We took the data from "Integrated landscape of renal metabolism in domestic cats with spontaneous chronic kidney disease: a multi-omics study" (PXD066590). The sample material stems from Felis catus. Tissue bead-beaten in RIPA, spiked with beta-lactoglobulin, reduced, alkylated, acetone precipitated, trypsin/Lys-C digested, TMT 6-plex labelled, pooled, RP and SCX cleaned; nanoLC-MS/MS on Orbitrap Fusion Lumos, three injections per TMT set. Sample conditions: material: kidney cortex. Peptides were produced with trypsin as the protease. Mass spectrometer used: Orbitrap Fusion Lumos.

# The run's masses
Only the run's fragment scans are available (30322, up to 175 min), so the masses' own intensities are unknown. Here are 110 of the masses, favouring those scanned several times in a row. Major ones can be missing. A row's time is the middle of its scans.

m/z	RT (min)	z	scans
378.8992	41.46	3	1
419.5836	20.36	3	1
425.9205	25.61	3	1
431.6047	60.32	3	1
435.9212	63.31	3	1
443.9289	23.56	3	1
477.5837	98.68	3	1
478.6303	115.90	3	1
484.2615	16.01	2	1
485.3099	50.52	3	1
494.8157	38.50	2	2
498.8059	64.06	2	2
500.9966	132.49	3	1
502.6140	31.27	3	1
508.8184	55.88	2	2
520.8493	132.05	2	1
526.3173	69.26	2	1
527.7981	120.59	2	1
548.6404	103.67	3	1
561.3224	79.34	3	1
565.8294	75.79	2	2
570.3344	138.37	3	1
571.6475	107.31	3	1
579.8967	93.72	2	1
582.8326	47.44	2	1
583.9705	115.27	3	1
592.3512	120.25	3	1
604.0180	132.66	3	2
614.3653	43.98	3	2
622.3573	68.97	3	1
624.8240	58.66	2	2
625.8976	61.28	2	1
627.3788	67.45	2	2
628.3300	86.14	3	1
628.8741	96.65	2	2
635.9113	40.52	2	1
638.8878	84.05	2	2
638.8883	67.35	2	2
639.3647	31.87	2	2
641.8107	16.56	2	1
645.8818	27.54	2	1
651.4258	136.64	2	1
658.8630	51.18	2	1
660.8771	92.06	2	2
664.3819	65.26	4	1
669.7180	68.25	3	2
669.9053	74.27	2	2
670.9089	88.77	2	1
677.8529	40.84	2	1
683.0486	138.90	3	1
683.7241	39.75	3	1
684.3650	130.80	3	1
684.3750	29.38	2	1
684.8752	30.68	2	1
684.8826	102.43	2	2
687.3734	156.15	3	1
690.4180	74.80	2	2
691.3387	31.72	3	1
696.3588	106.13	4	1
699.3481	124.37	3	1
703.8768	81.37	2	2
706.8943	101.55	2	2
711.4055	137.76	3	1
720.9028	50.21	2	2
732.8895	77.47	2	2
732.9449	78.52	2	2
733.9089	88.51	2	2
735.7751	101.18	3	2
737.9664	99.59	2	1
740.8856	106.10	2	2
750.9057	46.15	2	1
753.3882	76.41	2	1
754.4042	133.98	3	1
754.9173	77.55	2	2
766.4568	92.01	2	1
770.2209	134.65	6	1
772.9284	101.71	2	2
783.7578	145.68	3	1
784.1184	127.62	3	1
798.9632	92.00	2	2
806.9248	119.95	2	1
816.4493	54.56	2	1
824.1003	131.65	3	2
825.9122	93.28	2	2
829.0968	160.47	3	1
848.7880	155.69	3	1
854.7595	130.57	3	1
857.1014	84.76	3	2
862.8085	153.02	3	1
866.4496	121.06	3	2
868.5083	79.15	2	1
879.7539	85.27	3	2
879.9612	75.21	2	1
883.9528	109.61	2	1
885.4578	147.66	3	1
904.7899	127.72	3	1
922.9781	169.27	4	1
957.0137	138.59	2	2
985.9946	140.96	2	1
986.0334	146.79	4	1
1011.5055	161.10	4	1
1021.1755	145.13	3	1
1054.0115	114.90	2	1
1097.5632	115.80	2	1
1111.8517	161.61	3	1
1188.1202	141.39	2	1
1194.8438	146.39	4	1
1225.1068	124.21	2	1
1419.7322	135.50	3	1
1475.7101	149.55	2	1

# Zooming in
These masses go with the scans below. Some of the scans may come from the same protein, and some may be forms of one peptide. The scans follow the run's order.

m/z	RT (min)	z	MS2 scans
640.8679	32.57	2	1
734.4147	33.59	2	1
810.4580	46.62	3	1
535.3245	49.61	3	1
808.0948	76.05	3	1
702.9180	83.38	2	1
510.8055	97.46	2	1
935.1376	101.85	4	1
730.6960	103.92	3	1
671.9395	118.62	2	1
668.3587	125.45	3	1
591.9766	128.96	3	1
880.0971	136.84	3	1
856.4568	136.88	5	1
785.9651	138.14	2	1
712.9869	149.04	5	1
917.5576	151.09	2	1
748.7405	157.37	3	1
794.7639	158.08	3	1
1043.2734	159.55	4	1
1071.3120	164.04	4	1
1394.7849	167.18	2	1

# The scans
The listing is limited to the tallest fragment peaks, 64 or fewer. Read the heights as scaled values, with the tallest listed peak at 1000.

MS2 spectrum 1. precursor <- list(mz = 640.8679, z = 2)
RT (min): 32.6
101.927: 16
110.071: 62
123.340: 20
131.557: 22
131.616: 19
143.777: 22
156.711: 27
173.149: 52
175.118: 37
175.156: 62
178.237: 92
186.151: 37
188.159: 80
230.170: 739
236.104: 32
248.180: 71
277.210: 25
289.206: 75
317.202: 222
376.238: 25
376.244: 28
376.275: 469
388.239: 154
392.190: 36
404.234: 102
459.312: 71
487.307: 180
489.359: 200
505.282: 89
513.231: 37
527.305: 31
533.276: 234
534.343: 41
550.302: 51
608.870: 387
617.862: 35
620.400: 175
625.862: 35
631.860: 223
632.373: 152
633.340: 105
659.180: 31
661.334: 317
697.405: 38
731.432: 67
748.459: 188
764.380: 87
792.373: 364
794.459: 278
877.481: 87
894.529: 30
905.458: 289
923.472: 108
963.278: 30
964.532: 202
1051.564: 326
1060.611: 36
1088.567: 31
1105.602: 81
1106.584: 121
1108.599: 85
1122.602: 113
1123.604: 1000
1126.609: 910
Assignment: (tmt)-SSEQMLK(tmt)
Certainty: 99%
From: Carbonic anhydrase (CA2, A0ABI7XXV4)
Peak labels: 230.170: tag ion, 376.275: y1, 792.373: b5, 661.334: b4, 905.458: b6, 533.276: b3, 631.860: precursor-H2O(2+), 317.202: b1, 964.532: y6, 489.359: y2, 748.459: y4, 620.400: y3, 633.340: a4, 404.234: b2, 505.282: a3, 764.380: a5, 289.206: a1, 731.432: y4-NH3, 376.238: a2

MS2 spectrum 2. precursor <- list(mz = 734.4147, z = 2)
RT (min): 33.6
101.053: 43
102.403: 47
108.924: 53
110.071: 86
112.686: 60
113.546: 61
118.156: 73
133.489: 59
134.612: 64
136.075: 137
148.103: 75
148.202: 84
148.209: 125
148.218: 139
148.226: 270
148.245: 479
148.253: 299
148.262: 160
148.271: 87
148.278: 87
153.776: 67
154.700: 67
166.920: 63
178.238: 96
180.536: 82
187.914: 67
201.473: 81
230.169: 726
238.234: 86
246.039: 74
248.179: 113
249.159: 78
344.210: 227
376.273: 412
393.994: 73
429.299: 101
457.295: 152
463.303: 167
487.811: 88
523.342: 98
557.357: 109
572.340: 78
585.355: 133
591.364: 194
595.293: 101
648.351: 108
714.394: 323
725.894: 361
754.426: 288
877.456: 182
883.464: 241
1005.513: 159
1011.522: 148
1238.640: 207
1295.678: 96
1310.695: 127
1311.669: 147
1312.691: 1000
Assignment: (tmt)-QVQEYNTK(tmt)
Certainty: 99%
From: Junctional cadherin complex regulator (JHY, A0ABI7YZ46)
Peak labels: 230.169: tag ion, 376.273: y1, 725.894: precursor-NH3(2+), 714.394: b4, 754.426: y4, 883.464: y5, 591.364: y3, 877.456: b5, 457.295: b2, 1011.522: y6, 136.075: Y immonium, 585.355: b3, 557.357: a3, 429.299: a2

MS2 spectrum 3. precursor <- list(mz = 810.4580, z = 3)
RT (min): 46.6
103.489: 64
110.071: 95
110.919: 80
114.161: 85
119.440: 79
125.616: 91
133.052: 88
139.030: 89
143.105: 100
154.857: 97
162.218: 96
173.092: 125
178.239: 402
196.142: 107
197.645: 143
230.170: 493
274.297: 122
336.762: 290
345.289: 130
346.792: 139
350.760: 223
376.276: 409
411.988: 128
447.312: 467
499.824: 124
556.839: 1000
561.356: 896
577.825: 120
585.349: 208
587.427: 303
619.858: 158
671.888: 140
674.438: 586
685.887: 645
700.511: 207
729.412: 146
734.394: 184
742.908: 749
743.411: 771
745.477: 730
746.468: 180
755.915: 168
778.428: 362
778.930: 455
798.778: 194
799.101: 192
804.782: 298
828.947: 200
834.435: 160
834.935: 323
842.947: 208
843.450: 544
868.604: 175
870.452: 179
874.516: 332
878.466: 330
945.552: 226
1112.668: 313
Assignment: (tmt)-K(tmt)LPAEN(deam)GSNNAEALNAK(tmt)
Certainty: 80%
Other candidates: other (confidence 20%)
From: Myosin light chain kinase, smooth muscle (MYLK, A0ABI7XTJ0), if the peptide is right
Peak labels: 556.839: b6(2+), 561.356: y3, 743.411: b10(2+) 13C, 742.908: b10(2+), 745.477: y5, 685.887: b9(2+), 674.438: y4, 230.170: tag ion, 447.312: y2, 778.930: b11(2+) 13C, 376.276: y1, 778.428: b11(2+), 874.516: y6, 878.466: b13(2+), 1112.668: b6, 587.427: b1, 804.782: precursor-NH3(3+), 945.552: y7, 350.760: b2(2+), 585.349: b7(2+), 842.947: b12(2+), 700.511: b2, 734.394: b10-NH3(2+), 746.468: y5 13C, 868.604: b4, 834.435: b12-NH3(2+), 619.858: b8-H2O(2+)

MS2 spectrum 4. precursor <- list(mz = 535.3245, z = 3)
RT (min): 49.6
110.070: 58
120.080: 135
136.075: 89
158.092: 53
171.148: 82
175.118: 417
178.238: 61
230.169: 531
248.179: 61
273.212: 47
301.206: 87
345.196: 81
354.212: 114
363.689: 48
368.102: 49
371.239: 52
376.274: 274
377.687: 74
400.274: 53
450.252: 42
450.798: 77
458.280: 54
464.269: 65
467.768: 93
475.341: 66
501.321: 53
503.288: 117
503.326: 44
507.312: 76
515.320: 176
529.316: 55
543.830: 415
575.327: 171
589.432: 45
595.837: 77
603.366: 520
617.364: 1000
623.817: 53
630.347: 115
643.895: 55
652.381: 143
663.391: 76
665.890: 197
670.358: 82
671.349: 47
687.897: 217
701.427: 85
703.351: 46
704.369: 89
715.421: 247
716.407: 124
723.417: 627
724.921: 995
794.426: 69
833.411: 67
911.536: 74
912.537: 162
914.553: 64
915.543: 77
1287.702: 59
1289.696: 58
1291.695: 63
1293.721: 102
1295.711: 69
Assignment: (tmt)-ALK(tmt)EEGFPVR
Certainty: 99%
From: PROP1-like PPR domain-containing protein (LRPPRC, A0ABI7XU63)
Peak labels: 617.364: b7(2+), 230.169: tag ion, 175.118: y1, 543.830: b6(2+), 715.421: b9(2+), 665.890: b8(2+), 515.320: b5(2+), 575.327: y5, 652.381: y9(2+), 120.080: F immonium, 354.212: y3-NH3, 704.369: y6, 301.206: b1, 595.837: y8(2+), 450.798: b4(2+), 833.411: y7, 529.316: precursor-H2O(3+), 158.092: y1-NH3, 371.239: y3, 273.212: a1

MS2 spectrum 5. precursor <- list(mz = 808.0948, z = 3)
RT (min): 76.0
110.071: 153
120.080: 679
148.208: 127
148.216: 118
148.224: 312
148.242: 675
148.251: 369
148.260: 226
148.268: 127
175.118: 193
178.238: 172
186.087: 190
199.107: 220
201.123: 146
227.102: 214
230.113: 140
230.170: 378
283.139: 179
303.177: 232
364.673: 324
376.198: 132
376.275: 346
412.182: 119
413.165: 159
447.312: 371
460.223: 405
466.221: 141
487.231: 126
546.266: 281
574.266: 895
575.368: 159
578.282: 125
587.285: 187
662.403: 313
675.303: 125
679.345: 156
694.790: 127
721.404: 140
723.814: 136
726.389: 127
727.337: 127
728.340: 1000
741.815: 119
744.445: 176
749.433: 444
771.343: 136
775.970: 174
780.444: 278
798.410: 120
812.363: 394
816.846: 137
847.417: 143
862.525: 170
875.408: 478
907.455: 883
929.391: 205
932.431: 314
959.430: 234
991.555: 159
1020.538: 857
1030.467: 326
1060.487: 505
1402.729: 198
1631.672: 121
Assignment: (tmt)-STSSSEVLPGQEELSSQAK(tmt)
Certainty: 99%
From: RAB11 family interacting protein 5 (RAB11FIP5, A0ABI7XL84)
Peak labels: 907.455: b7, 1020.538: b8, 749.433: y5, 230.170: tag ion, 447.312: y2, 376.275: y1, 662.403: y4, 1402.729: y11, 283.139: internal PGQ, 862.525: y6, 575.368: y3, 991.555: y7, 679.345: b5, 412.182: internal PGQE

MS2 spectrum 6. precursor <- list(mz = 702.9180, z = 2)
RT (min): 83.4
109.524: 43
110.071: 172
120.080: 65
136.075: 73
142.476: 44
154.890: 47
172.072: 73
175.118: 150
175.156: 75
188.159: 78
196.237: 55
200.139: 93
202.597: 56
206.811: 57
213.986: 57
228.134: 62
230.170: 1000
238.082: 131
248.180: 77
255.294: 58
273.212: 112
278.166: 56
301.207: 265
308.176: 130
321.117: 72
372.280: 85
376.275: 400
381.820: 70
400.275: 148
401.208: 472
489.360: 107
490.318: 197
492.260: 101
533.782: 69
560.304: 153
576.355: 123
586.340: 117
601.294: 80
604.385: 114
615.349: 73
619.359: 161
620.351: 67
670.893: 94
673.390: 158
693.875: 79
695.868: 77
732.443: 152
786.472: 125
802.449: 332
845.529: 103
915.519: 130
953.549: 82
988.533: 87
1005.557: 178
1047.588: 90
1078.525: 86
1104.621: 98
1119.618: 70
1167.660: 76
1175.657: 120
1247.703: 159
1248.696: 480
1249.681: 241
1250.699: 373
Assignment: (tmt)-AVC(cam)LLENK(tmt)
Certainty: 99%
From: Phenazine biosynthesis like protein domain containing (PBLD, A0ABI7ZBV2)
Peak labels: 230.170: tag ion, 376.275: y1, 301.207: b1, 490.318: y2, 1005.557: y6, 619.359: y3, 673.390: b4, 560.304: b3, 732.443: y4, 400.275: b2, 915.519: b6, 786.472: b5, 273.212: a1, 845.529: y5, 1104.621: y7, 988.533: y6-NH3, 372.280: a2, 620.351: y3 13C

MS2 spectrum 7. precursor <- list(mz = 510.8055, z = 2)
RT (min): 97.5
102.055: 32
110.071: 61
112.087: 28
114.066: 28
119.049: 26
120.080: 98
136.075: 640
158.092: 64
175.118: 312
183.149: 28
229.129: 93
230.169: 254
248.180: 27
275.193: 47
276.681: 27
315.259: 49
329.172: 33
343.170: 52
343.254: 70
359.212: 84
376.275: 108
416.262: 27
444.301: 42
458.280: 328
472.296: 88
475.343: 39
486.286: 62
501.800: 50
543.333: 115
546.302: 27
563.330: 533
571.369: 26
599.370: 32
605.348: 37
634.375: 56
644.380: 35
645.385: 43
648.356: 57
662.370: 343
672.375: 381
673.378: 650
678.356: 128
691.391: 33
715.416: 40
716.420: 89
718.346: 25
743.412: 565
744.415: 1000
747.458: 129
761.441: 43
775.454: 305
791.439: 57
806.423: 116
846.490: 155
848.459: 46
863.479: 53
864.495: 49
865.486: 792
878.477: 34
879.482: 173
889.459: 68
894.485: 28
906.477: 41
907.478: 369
Assignment: (tmt)-IDFGLAR
Certainty: 80%
Other candidates: (tmt)-LDFGLAR (confidence 15%)
From: Myosin light chain kinase, smooth muscle (MYLK, A0ABI7XTJ0)
Peak labels, taking the likeliest candidate: 563.330: y5, 662.370: b4, 458.280: b2, 175.118: y1, 775.454: b5, 230.169: tag ion, 846.490: b6, 747.458: a5, 678.356: y6, 120.080: F immonium, 229.129: y2-NH3, 343.254: b1, 158.092: y1-NH3, 634.375: a4, 501.800: precursor-H2O(2+), 315.259: a1, 605.348: b3, 112.087: R-NH3 immonium, 416.262: y4, 546.302: y5-NH3

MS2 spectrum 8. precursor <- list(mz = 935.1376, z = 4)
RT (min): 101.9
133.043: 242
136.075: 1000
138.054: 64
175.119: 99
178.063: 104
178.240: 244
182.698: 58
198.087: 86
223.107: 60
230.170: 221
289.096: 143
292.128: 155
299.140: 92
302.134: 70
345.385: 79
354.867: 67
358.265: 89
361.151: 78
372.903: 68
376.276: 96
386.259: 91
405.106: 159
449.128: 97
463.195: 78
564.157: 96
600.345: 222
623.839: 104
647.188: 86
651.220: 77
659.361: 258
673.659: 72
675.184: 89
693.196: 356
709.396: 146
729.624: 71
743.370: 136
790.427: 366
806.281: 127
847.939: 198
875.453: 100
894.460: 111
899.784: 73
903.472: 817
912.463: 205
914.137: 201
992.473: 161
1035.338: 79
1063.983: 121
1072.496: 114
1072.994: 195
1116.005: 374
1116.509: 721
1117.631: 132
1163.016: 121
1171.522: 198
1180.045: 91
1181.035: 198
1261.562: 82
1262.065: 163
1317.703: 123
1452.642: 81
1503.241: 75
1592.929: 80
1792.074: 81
Assignment: C(cam)QC(cam)DELC(cam)SYYQSC(cam)C(cam)EDYVAEC(cam)K(tmt)PQVTR
Certainty: 99%
From: SMB domain-containing protein (VTN, A0ABI8A335)
Peak labels: 136.075: Y immonium, 1116.509: y16(2+) 13C, 1116.005: y16(2+), 790.427: y11(2+), 693.196: b5, 659.361: y9(2+), 133.043: a1, 600.345: y5, 230.170: tag ion, 912.463: y13(2+), 847.939: y12(2+), 1171.522: y17-NH3(2+), 1072.994: y15(2+) 13C, 1262.065: y18(2+) 13C, 992.473: y14(2+), 405.106: internal C(cam)DE, 292.128: internal YQ, 289.096: b2, 1117.631: y7, 806.281: b6, 1317.703: y9, 1063.983: y15-NH3(2+), 1072.496: y15(2+), 623.839: y8(2+), 175.119: y1, 449.128: b3, 564.157: b4, 1180.045: y17(2+), 675.184: b5-H2O, 1261.562: y18(2+), 1035.338: b8-H2O, 361.151: internal LC(cam)S

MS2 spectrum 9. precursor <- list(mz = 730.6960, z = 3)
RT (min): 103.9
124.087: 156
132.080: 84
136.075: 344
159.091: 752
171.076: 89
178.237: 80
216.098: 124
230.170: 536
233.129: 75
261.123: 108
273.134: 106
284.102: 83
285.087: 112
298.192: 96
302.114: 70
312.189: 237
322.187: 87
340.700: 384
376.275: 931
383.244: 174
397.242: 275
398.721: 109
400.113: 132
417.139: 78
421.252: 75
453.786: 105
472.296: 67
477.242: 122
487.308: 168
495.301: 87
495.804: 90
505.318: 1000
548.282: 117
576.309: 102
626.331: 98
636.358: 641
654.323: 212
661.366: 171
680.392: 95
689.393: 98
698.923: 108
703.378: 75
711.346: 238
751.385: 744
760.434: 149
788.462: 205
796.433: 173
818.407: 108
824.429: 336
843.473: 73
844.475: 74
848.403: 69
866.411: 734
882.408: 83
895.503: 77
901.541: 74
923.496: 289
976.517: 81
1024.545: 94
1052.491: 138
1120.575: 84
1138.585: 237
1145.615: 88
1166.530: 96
Assignment: (tmt)-SNEEQVGAC(cam)APPSEEK(tmt)
Certainty: 60%
Other candidates: other (confidence 40%)
From: C3H1-type domain-containing protein (HELZ2, A0ABI7WUP9), if the peptide is right
Peak labels: 505.318: y2, 376.275: y1, 751.385: y12(2+), 230.170: tag ion, 487.308: y2-H2O, 703.378: y4-H2O

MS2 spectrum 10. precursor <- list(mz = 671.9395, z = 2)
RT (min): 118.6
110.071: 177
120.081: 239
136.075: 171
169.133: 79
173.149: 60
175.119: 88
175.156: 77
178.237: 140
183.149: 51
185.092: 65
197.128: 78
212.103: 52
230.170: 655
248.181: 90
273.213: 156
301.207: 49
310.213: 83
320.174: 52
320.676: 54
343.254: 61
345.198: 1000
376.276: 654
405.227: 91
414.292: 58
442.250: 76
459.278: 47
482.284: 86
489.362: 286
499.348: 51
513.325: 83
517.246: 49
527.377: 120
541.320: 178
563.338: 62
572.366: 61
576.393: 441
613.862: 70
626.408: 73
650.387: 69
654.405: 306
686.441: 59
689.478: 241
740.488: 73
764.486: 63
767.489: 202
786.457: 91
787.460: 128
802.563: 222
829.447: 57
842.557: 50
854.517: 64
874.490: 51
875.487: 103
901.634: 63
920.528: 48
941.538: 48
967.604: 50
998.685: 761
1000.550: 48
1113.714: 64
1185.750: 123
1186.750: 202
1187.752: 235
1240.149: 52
Assignment: (tmt)-DPVLISLK(tmt)
Certainty: 99%
From: Coronin (A0ABI8A3Z4)
Peak labels: 345.198: b1, 998.685: y7, 230.170: tag ion, 376.276: y1, 576.393: y3, 654.405: b4, 489.362: y2, 689.478: y4, 802.563: y5, 767.489: b5, 541.320: b3, 310.213: internal PVL, 513.325: a3, 169.133: internal PV-CO, 197.128: internal PV, 442.250: b2, 626.408: a4, 854.517: b6, 901.634: y6, 967.604: b7

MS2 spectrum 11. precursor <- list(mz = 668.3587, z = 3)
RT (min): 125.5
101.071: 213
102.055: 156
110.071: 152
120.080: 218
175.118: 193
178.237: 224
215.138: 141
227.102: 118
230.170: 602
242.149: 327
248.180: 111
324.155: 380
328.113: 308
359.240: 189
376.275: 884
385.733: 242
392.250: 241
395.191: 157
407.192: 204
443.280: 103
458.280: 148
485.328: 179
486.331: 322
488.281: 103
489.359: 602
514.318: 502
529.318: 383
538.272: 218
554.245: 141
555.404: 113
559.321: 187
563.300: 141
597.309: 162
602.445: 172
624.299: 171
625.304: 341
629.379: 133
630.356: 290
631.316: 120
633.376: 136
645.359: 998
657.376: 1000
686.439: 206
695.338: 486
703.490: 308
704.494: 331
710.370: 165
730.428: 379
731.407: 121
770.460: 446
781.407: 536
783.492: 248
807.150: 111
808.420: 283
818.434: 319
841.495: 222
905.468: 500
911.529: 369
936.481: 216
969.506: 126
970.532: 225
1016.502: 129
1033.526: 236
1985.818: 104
Assignment: (tmt)-DLAQLAEQSSTAAELAR
Certainty: 99%
From: Membrane palmitoylated protein 2 (MPP2, A0ABI7ZK92)
Peak labels: 657.376: b4, 230.170: tag ion, 905.468: y9, 770.460: b5, 529.318: b3, 818.434: y8, 630.356: y6, 1033.526: y10, 970.532: b7, 841.495: b6, 101.071: Q immonium, 175.118: y1, 359.240: y3, 559.321: y5, 102.055: E immonium, 458.280: b2, 629.379: a4, 1016.502: y10-NH3, 731.407: y7, 488.281: y4

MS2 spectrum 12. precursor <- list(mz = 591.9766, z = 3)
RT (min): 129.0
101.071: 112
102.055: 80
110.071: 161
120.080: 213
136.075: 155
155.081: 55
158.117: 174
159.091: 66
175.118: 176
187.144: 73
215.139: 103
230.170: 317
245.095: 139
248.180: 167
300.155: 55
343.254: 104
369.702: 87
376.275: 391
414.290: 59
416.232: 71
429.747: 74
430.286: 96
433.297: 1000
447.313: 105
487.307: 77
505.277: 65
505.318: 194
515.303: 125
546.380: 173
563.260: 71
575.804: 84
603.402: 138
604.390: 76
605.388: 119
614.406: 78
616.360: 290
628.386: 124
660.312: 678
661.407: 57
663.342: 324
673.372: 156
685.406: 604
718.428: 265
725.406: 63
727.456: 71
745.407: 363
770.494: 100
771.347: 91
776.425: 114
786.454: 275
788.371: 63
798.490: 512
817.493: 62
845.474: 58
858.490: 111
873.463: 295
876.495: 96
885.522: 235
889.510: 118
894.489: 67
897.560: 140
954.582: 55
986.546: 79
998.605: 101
Assignment: (tmt)-LSWEQLQPC(cam)LDR
Certainty: 99%
From: Fucose kinase (FCSK, A0ABI7WAI7)
Peak labels: 660.312: y5, 745.407: b4, 230.170: tag ion, 873.463: b5, 616.360: b3, 175.118: y1, 101.071: Q immonium, 343.254: b1, 430.286: b2, 771.347: y6-NH3, 102.055: E immonium, 986.546: b6, 563.260: y4, 159.091: W immonium, 788.371: y6, 845.474: a5

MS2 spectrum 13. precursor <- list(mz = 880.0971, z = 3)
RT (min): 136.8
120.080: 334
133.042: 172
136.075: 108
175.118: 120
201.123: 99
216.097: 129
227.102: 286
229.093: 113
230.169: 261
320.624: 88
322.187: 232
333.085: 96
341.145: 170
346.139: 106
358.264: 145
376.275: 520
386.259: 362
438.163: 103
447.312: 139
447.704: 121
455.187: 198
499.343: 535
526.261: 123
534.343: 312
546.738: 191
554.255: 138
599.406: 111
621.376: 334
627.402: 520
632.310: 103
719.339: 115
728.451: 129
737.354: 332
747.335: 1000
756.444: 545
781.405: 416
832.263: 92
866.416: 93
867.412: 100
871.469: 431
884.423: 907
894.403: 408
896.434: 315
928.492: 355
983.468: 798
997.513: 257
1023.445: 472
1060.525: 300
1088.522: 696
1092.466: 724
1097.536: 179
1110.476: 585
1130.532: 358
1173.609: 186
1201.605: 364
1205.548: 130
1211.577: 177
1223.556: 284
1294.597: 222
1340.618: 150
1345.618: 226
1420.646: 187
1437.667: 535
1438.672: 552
Assignment: (tmt)-GVLQEN(deam)GC(cam)LPENNVFSQAEFR
Certainty: 40%
Other candidates: other (confidence 60%)
From: PROP1-like PPR domain-containing protein (LRPPRC, A0ABI7XU63), if the peptide is right
Peak labels: 884.423: y7, 1088.522: b8, 1438.672: y12 13C, 756.444: b5, 499.343: b3, 1437.667: y12, 627.402: b4, 871.469: b6, 1201.605: b9, 386.259: b2, 928.492: b7, 120.080: F immonium, 737.354: y6, 1060.525: a8, 227.102: internal PE, 230.169: tag ion, 322.187: y2, 455.187: internal PENN, 1420.646: y12-NH3, 1173.609: a9, 1097.536: y9, 1211.577: y10, 133.042: C(cam) immonium, 341.145: internal PEN, 1340.618: y11, 358.264: a2, 554.255: internal PENNV, 216.097: internal SQ, 728.451: a5, 175.118: y1, 719.339: y12(2+), 229.093: internal NN, 599.406: a4, 632.310: y5-H2O, 867.412: y7-H2O 13C, 333.085: internal N(deam)GC(cam), 866.416: y7-H2O

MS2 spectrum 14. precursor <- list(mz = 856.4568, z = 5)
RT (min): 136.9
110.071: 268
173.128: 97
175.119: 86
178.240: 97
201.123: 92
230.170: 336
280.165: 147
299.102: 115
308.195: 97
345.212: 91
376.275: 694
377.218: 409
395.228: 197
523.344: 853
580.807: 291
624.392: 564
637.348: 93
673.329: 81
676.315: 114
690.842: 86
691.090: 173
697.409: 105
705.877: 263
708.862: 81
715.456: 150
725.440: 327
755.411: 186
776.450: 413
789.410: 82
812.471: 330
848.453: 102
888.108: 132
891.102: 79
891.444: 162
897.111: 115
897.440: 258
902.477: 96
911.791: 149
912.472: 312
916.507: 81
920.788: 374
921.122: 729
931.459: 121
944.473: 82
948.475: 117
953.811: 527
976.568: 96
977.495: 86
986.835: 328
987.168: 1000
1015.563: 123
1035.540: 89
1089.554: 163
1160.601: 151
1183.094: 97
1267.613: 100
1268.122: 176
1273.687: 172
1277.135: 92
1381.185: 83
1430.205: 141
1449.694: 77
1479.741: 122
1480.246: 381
Assignment: (tmt)-FQHFATQAIHVGQEPEQWTSHAVVPPISLSTTFK(tmt) at M+1
Certainty: 90%
From: Cystathionine gamma-lyase (CTH, A0ABI7Y2U1)
Peak labels: 987.168: b24(3+) 13C, 523.344: y2, 921.122: b22(3+) 13C, 376.275: y1, 624.392: y3, 953.811: b23(3+), 1480.246: b24(2+) 13C, 920.788: b22(3+), 230.170: tag ion, 812.471: y5, 986.835: b24(3+), 725.440: y4, 912.472: b14(2+), 580.807: b8(2+), 110.071: H immonium, 705.877: b10(2+), 897.440: b21(3+) 13C, 395.228: internal PPIS, 755.411: b11(2+), 1268.122: b20-NH3(2+), 1273.687: b9, 1160.601: b8, 1430.205: b23(2+), 1479.741: b24(2+), 897.111: b21(3+), 1267.613: b20-H2O(2+), 308.195: internal PPI, 173.128: internal IS-CO, 637.348: b9(2+), 201.123: internal IS, 944.473: b6-NH3

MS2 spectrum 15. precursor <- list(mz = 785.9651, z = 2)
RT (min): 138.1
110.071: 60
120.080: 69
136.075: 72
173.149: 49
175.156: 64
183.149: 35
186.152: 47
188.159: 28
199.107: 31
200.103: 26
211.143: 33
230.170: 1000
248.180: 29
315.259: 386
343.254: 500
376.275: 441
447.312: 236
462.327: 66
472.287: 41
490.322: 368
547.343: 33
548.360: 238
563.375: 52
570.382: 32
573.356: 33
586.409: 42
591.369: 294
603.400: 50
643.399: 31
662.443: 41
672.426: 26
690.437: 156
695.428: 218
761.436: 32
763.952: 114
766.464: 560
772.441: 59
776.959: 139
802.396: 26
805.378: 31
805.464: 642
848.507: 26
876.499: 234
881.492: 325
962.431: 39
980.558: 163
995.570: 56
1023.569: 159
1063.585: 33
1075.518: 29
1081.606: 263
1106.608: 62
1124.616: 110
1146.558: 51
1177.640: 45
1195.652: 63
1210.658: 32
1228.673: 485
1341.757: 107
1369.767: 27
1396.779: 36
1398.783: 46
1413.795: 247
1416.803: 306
Assignment: (tmt)-IFTVDAFTAK(tmt)
Certainty: 99%
From: Phenazine biosynthesis like protein domain containing (PBLD, A0ABI7ZBV2)
Peak labels: 230.170: tag ion, 805.464: b5, 766.464: y5, 343.254: b1, 1228.673: y9, 376.275: y1, 315.259: a1, 490.322: b2, 881.492: y6, 591.369: b3, 1081.606: y8, 548.360: y3, 447.312: y2, 876.499: b6, 695.428: y4, 980.558: y7, 1023.569: b7, 690.437: b4, 776.959: precursor-H2O(2+), 1124.616: b8, 120.080: F immonium, 462.327: a2, 1195.652: b9, 1106.608: b8-H2O, 995.570: a7, 563.375: a3, 1177.640: b9-H2O, 662.443: a4, 573.356: b3-H2O, 1210.658: y9-H2O, 672.426: b4-H2O, 848.507: a6

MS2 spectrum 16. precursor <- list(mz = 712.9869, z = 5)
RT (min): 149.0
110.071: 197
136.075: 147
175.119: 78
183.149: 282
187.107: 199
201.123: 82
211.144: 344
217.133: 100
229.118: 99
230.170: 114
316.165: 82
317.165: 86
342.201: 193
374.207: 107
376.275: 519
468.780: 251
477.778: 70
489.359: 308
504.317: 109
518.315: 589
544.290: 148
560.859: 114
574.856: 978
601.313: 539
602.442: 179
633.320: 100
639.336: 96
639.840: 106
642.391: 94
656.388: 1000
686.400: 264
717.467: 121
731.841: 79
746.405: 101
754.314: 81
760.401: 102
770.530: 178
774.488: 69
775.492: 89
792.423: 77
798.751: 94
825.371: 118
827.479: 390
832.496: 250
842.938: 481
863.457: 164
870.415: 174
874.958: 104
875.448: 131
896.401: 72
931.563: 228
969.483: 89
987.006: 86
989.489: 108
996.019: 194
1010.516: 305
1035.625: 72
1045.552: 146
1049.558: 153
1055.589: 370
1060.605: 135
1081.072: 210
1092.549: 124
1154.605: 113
Assignment: (tmt)-AQDGIILDLPLYPTHPQDFHEVDDLIK(tmt)
Certainty: 99%
From: Phenazine biosynthesis like protein domain containing (PBLD, A0ABI7ZBV2)
Peak labels: 601.313: b4, 376.275: y1, 842.938: y12(2+), 827.479: b6, 1055.589: b8, 489.359: y2, 1010.516: y15(2+), 832.496: y5, 931.563: y6, 110.071: H immonium, 342.201: internal ILD, 602.442: y3, 544.290: b3, 136.075: Y immonium, 1060.605: y7, 717.467: y4, 230.170: tag ion, 374.207: internal PLY, 754.314: internal PQDFHE

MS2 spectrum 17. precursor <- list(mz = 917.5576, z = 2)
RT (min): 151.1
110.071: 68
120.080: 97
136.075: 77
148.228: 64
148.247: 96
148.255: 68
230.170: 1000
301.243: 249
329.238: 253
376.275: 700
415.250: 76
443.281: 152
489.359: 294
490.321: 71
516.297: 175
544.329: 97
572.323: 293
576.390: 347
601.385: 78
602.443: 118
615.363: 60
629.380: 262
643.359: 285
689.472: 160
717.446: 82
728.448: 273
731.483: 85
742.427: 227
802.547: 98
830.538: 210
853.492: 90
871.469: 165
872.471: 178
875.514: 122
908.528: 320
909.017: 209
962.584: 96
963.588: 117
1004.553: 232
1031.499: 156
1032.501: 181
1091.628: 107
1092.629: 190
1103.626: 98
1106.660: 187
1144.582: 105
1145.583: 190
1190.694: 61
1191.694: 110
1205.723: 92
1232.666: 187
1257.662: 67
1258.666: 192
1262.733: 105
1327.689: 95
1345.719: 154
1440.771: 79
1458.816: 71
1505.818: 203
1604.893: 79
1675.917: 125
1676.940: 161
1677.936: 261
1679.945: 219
Assignment: (tmt)-GGATLVFEVELLK(tmt)
Certainty: 99%
From: peptidylprolyl isomerase (FKBP2, A0ABI8ANC4)
Peak labels: 230.170: tag ion, 376.275: y1, 489.359: y2, 728.448: b6, 629.380: b5, 1004.553: b8, 1106.660: y7, 1232.666: b10, 516.297: b4, 875.514: b7, 602.443: y3, 1103.626: b9, 120.080: F immonium, 1205.723: y8, 731.483: y4, 601.385: a5, 415.250: b3, 1458.816: b12

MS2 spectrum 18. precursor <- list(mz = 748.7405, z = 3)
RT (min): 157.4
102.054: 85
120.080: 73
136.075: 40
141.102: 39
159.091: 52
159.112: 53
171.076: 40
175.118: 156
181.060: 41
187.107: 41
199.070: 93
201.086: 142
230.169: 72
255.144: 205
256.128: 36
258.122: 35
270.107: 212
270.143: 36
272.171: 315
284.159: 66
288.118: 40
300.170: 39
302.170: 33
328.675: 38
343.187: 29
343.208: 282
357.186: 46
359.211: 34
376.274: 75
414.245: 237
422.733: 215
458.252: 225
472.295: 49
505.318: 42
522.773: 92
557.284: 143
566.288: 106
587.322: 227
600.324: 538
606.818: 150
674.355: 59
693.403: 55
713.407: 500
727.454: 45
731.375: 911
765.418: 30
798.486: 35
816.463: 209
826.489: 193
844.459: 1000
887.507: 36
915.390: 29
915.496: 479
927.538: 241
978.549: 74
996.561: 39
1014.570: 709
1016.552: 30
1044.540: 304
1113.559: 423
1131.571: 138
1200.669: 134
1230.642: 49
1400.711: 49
Assignment: (tmt)-ELDSGLAESVSTLIWAAPR
Certainty: 99%
From: IST1 homolog (IST1, A0ABI7WBL2)
Peak labels: 844.459: b6, 731.375: b5, 1014.570: y9, 600.324: y5, 713.407: y6, 915.496: b7, 1113.559: b9-H2O, 272.171: y2, 1044.540: b8, 343.208: y3, 927.538: y8, 414.245: y4, 587.322: b3, 270.107: internal AES-H2O, 816.463: a6, 255.144: y2-NH3, 826.489: y7, 175.118: y1, 201.086: internal AE, 1131.571: b9, 1200.669: y11, 102.054: E immonium, 230.169: tag ion, 284.159: internal STL-H2O, 674.355: b4, 159.112: internal SV-CO, 159.091: W immonium, 1230.642: b10, 472.295: b2, 187.107: internal SV, 288.118: internal AES, 300.170: internal IW, 996.561: y9-H2O, 887.507: a7, 258.122: internal WA, 359.211: b1, 302.170: internal STL, 1016.552: a8

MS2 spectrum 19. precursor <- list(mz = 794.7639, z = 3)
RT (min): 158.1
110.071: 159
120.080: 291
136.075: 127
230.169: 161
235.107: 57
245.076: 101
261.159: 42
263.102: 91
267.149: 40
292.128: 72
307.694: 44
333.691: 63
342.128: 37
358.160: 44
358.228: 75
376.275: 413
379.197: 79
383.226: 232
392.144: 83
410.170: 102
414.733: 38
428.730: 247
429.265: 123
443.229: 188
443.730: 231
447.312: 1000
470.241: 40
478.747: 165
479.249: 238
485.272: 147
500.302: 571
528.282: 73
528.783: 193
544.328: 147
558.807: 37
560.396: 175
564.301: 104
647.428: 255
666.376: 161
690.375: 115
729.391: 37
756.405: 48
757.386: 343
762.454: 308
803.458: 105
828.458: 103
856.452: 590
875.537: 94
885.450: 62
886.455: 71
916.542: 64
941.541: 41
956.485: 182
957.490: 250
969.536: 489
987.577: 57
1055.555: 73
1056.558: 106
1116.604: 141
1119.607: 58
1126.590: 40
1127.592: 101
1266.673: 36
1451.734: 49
Assignment: (tmt)-DEARGQAAVQRLQAEGLSPR at M+1
Certainty: 65%
Other candidates: other (confidence 35%)
From: Carbonyl reductase 1 (A0ABI8AGE4), if the peptide is right
Peak labels: 957.490: b7, 479.249: b7(2+), 443.730: b6(2+), 230.169: tag ion, 564.301: b9(2+), 1127.592: b9, 1055.555: b18(2+), 886.455: b6, 470.241: b7-H2O(2+), 729.391: y7

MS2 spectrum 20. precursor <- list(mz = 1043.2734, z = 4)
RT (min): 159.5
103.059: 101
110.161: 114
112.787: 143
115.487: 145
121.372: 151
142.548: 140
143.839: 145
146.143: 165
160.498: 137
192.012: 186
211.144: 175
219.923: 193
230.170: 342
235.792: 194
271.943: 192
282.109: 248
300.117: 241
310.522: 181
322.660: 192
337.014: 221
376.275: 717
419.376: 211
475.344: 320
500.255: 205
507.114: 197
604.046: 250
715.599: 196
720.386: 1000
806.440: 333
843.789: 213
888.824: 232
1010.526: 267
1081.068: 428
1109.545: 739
Assignment: (tmt)-NYNVPYEPDSVVMAEAPPGIETDLIDVGFTDDVK(tmt) at M+2
Certainty: 60%
Other candidates: other (confidence 40%)
From: IST1 homolog (IST1, A0ABI7WBL2), if the peptide is right
Peak labels: 720.386: b4, 1109.545: b7, 376.275: y1, 230.170: tag ion, 806.440: y5, 475.344: y2, 1010.526: y7, 282.109: internal PDS-H2O, 300.117: internal PDS

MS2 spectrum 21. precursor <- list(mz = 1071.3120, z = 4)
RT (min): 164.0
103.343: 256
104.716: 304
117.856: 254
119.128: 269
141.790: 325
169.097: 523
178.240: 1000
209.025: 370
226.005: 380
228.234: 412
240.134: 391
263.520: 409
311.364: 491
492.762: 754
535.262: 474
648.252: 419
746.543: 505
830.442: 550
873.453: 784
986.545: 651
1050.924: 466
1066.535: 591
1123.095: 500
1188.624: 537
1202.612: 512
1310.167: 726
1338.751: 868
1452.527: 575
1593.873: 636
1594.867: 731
Assignment: (tmt)-AAEDTLTAEALLSAMREELSASQAPASPAALLC(cam)TPGLGLR
Certainty: 60%
Other candidates: other (confidence 40%)
From: Major facilitator superfamily (MFS) profile domain-containing protein (SLC22A12, A0ABI7ZDX3), if the peptide is right
Peak labels: 1338.751: y13, 873.453: y8, 1594.867: y16 13C, 986.545: y9, 1593.873: y16, 1066.535: b18(2+), 830.442: b6, 1202.612: b10, 1123.095: b19(2+), 240.134: internal APA

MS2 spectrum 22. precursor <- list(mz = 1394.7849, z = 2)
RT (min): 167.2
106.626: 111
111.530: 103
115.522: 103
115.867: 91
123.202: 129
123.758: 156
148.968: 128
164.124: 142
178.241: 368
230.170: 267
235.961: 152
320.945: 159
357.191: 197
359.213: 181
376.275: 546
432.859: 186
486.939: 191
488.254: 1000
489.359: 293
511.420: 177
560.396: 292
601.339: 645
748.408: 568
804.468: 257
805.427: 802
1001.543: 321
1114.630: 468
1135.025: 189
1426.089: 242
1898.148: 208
Assignment: (tmt)-EEIFGPVLVVLETDTLDEAIK(tmt)
Certainty: 99%
From: methylmalonate-semialdehyde dehydrogenase (CoA acylating) (ALDH6A1, A0ABI8AAA9)
Peak labels: 488.254: b2, 805.427: b5, 601.339: b3, 748.408: b4, 376.275: y1, 1114.630: b8, 1001.543: b7, 489.359: y2, 560.396: y3, 230.170: tag ion, 804.468: y5, 359.213: b1

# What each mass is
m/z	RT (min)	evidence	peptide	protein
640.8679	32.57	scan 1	(tmt)-SSEQMLK(tmt)	CA2
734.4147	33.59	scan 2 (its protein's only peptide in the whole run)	(tmt)-QVQEYNTK(tmt)	JHY (rests on one peptide)
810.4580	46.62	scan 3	(tmt)-K(tmt)LPAEN(deam)GSNNAEALNAK(tmt) (uncertain)	MYLK, if the peptide is right
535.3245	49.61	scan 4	(tmt)-ALK(tmt)EEGFPVR	LRPPRC
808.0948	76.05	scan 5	(tmt)-STSSSEVLPGQEELSSQAK(tmt)	RAB11FIP5
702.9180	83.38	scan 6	(tmt)-AVC(cam)LLENK(tmt)	PBLD
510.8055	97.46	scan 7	(tmt)-IDFGLAR (I or L uncertain)	MYLK
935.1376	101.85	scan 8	C(cam)QC(cam)DELC(cam)SYYQSC(cam)C(cam)EDYVAEC(cam)K(tmt)PQVTR	VTN
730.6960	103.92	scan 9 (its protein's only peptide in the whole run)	(tmt)-SNEEQVGAC(cam)APPSEEK(tmt) (uncertain)	HELZ2, if the peptide is right (rests on one peptide)
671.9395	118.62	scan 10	(tmt)-DPVLISLK(tmt)	Coronin (A0ABI8A3Z4)
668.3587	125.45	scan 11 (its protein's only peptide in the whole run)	(tmt)-DLAQLAEQSSTAAELAR	MPP2 (rests on one peptide)
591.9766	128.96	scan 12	(tmt)-LSWEQLQPC(cam)LDR	FCSK
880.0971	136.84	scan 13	(tmt)-GVLQEN(deam)GC(cam)LPENNVFSQAEFR (only a guess)	LRPPRC, if the peptide is right
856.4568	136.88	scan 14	(tmt)-FQHFATQAIHVGQEPEQWTSHAVVPPISLSTTFK(tmt) at M+1	CTH
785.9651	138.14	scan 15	(tmt)-IFTVDAFTAK(tmt)	PBLD
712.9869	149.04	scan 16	(tmt)-AQDGIILDLPLYPTHPQDFHEVDDLIK(tmt)	PBLD
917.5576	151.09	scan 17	(tmt)-GGATLVFEVELLK(tmt)	FKBP2
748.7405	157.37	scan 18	(tmt)-ELDSGLAESVSTLIWAAPR	IST1
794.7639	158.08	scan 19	(tmt)-DEARGQAAVQRLQAEGLSPR at M+1 (uncertain)	Carbonyl reductase 1 (A0ABI8AGE4), if the peptide is right
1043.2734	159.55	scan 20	(tmt)-NYNVPYEPDSVVMAEAPPGIETDLIDVGFTDDVK(tmt) at M+2 (uncertain)	IST1, if the peptide is right
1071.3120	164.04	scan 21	(tmt)-AAEDTLTAEALLSAMREELSASQAPASPAALLC(cam)TPGLGLR (uncertain)	SLC22A12, if the peptide is right
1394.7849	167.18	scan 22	(tmt)-EEIFGPVLVVLETDTLDEAIK(tmt)	ALDH6A1

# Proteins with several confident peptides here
- Scans 6, 15 and 16: 3 peptides of Phenazine biosynthesis like protein domain containing (PBLD, A0ABI7ZBV2). These scans cover residues 5-14, 22-29 and 115-141 of its 288 residues.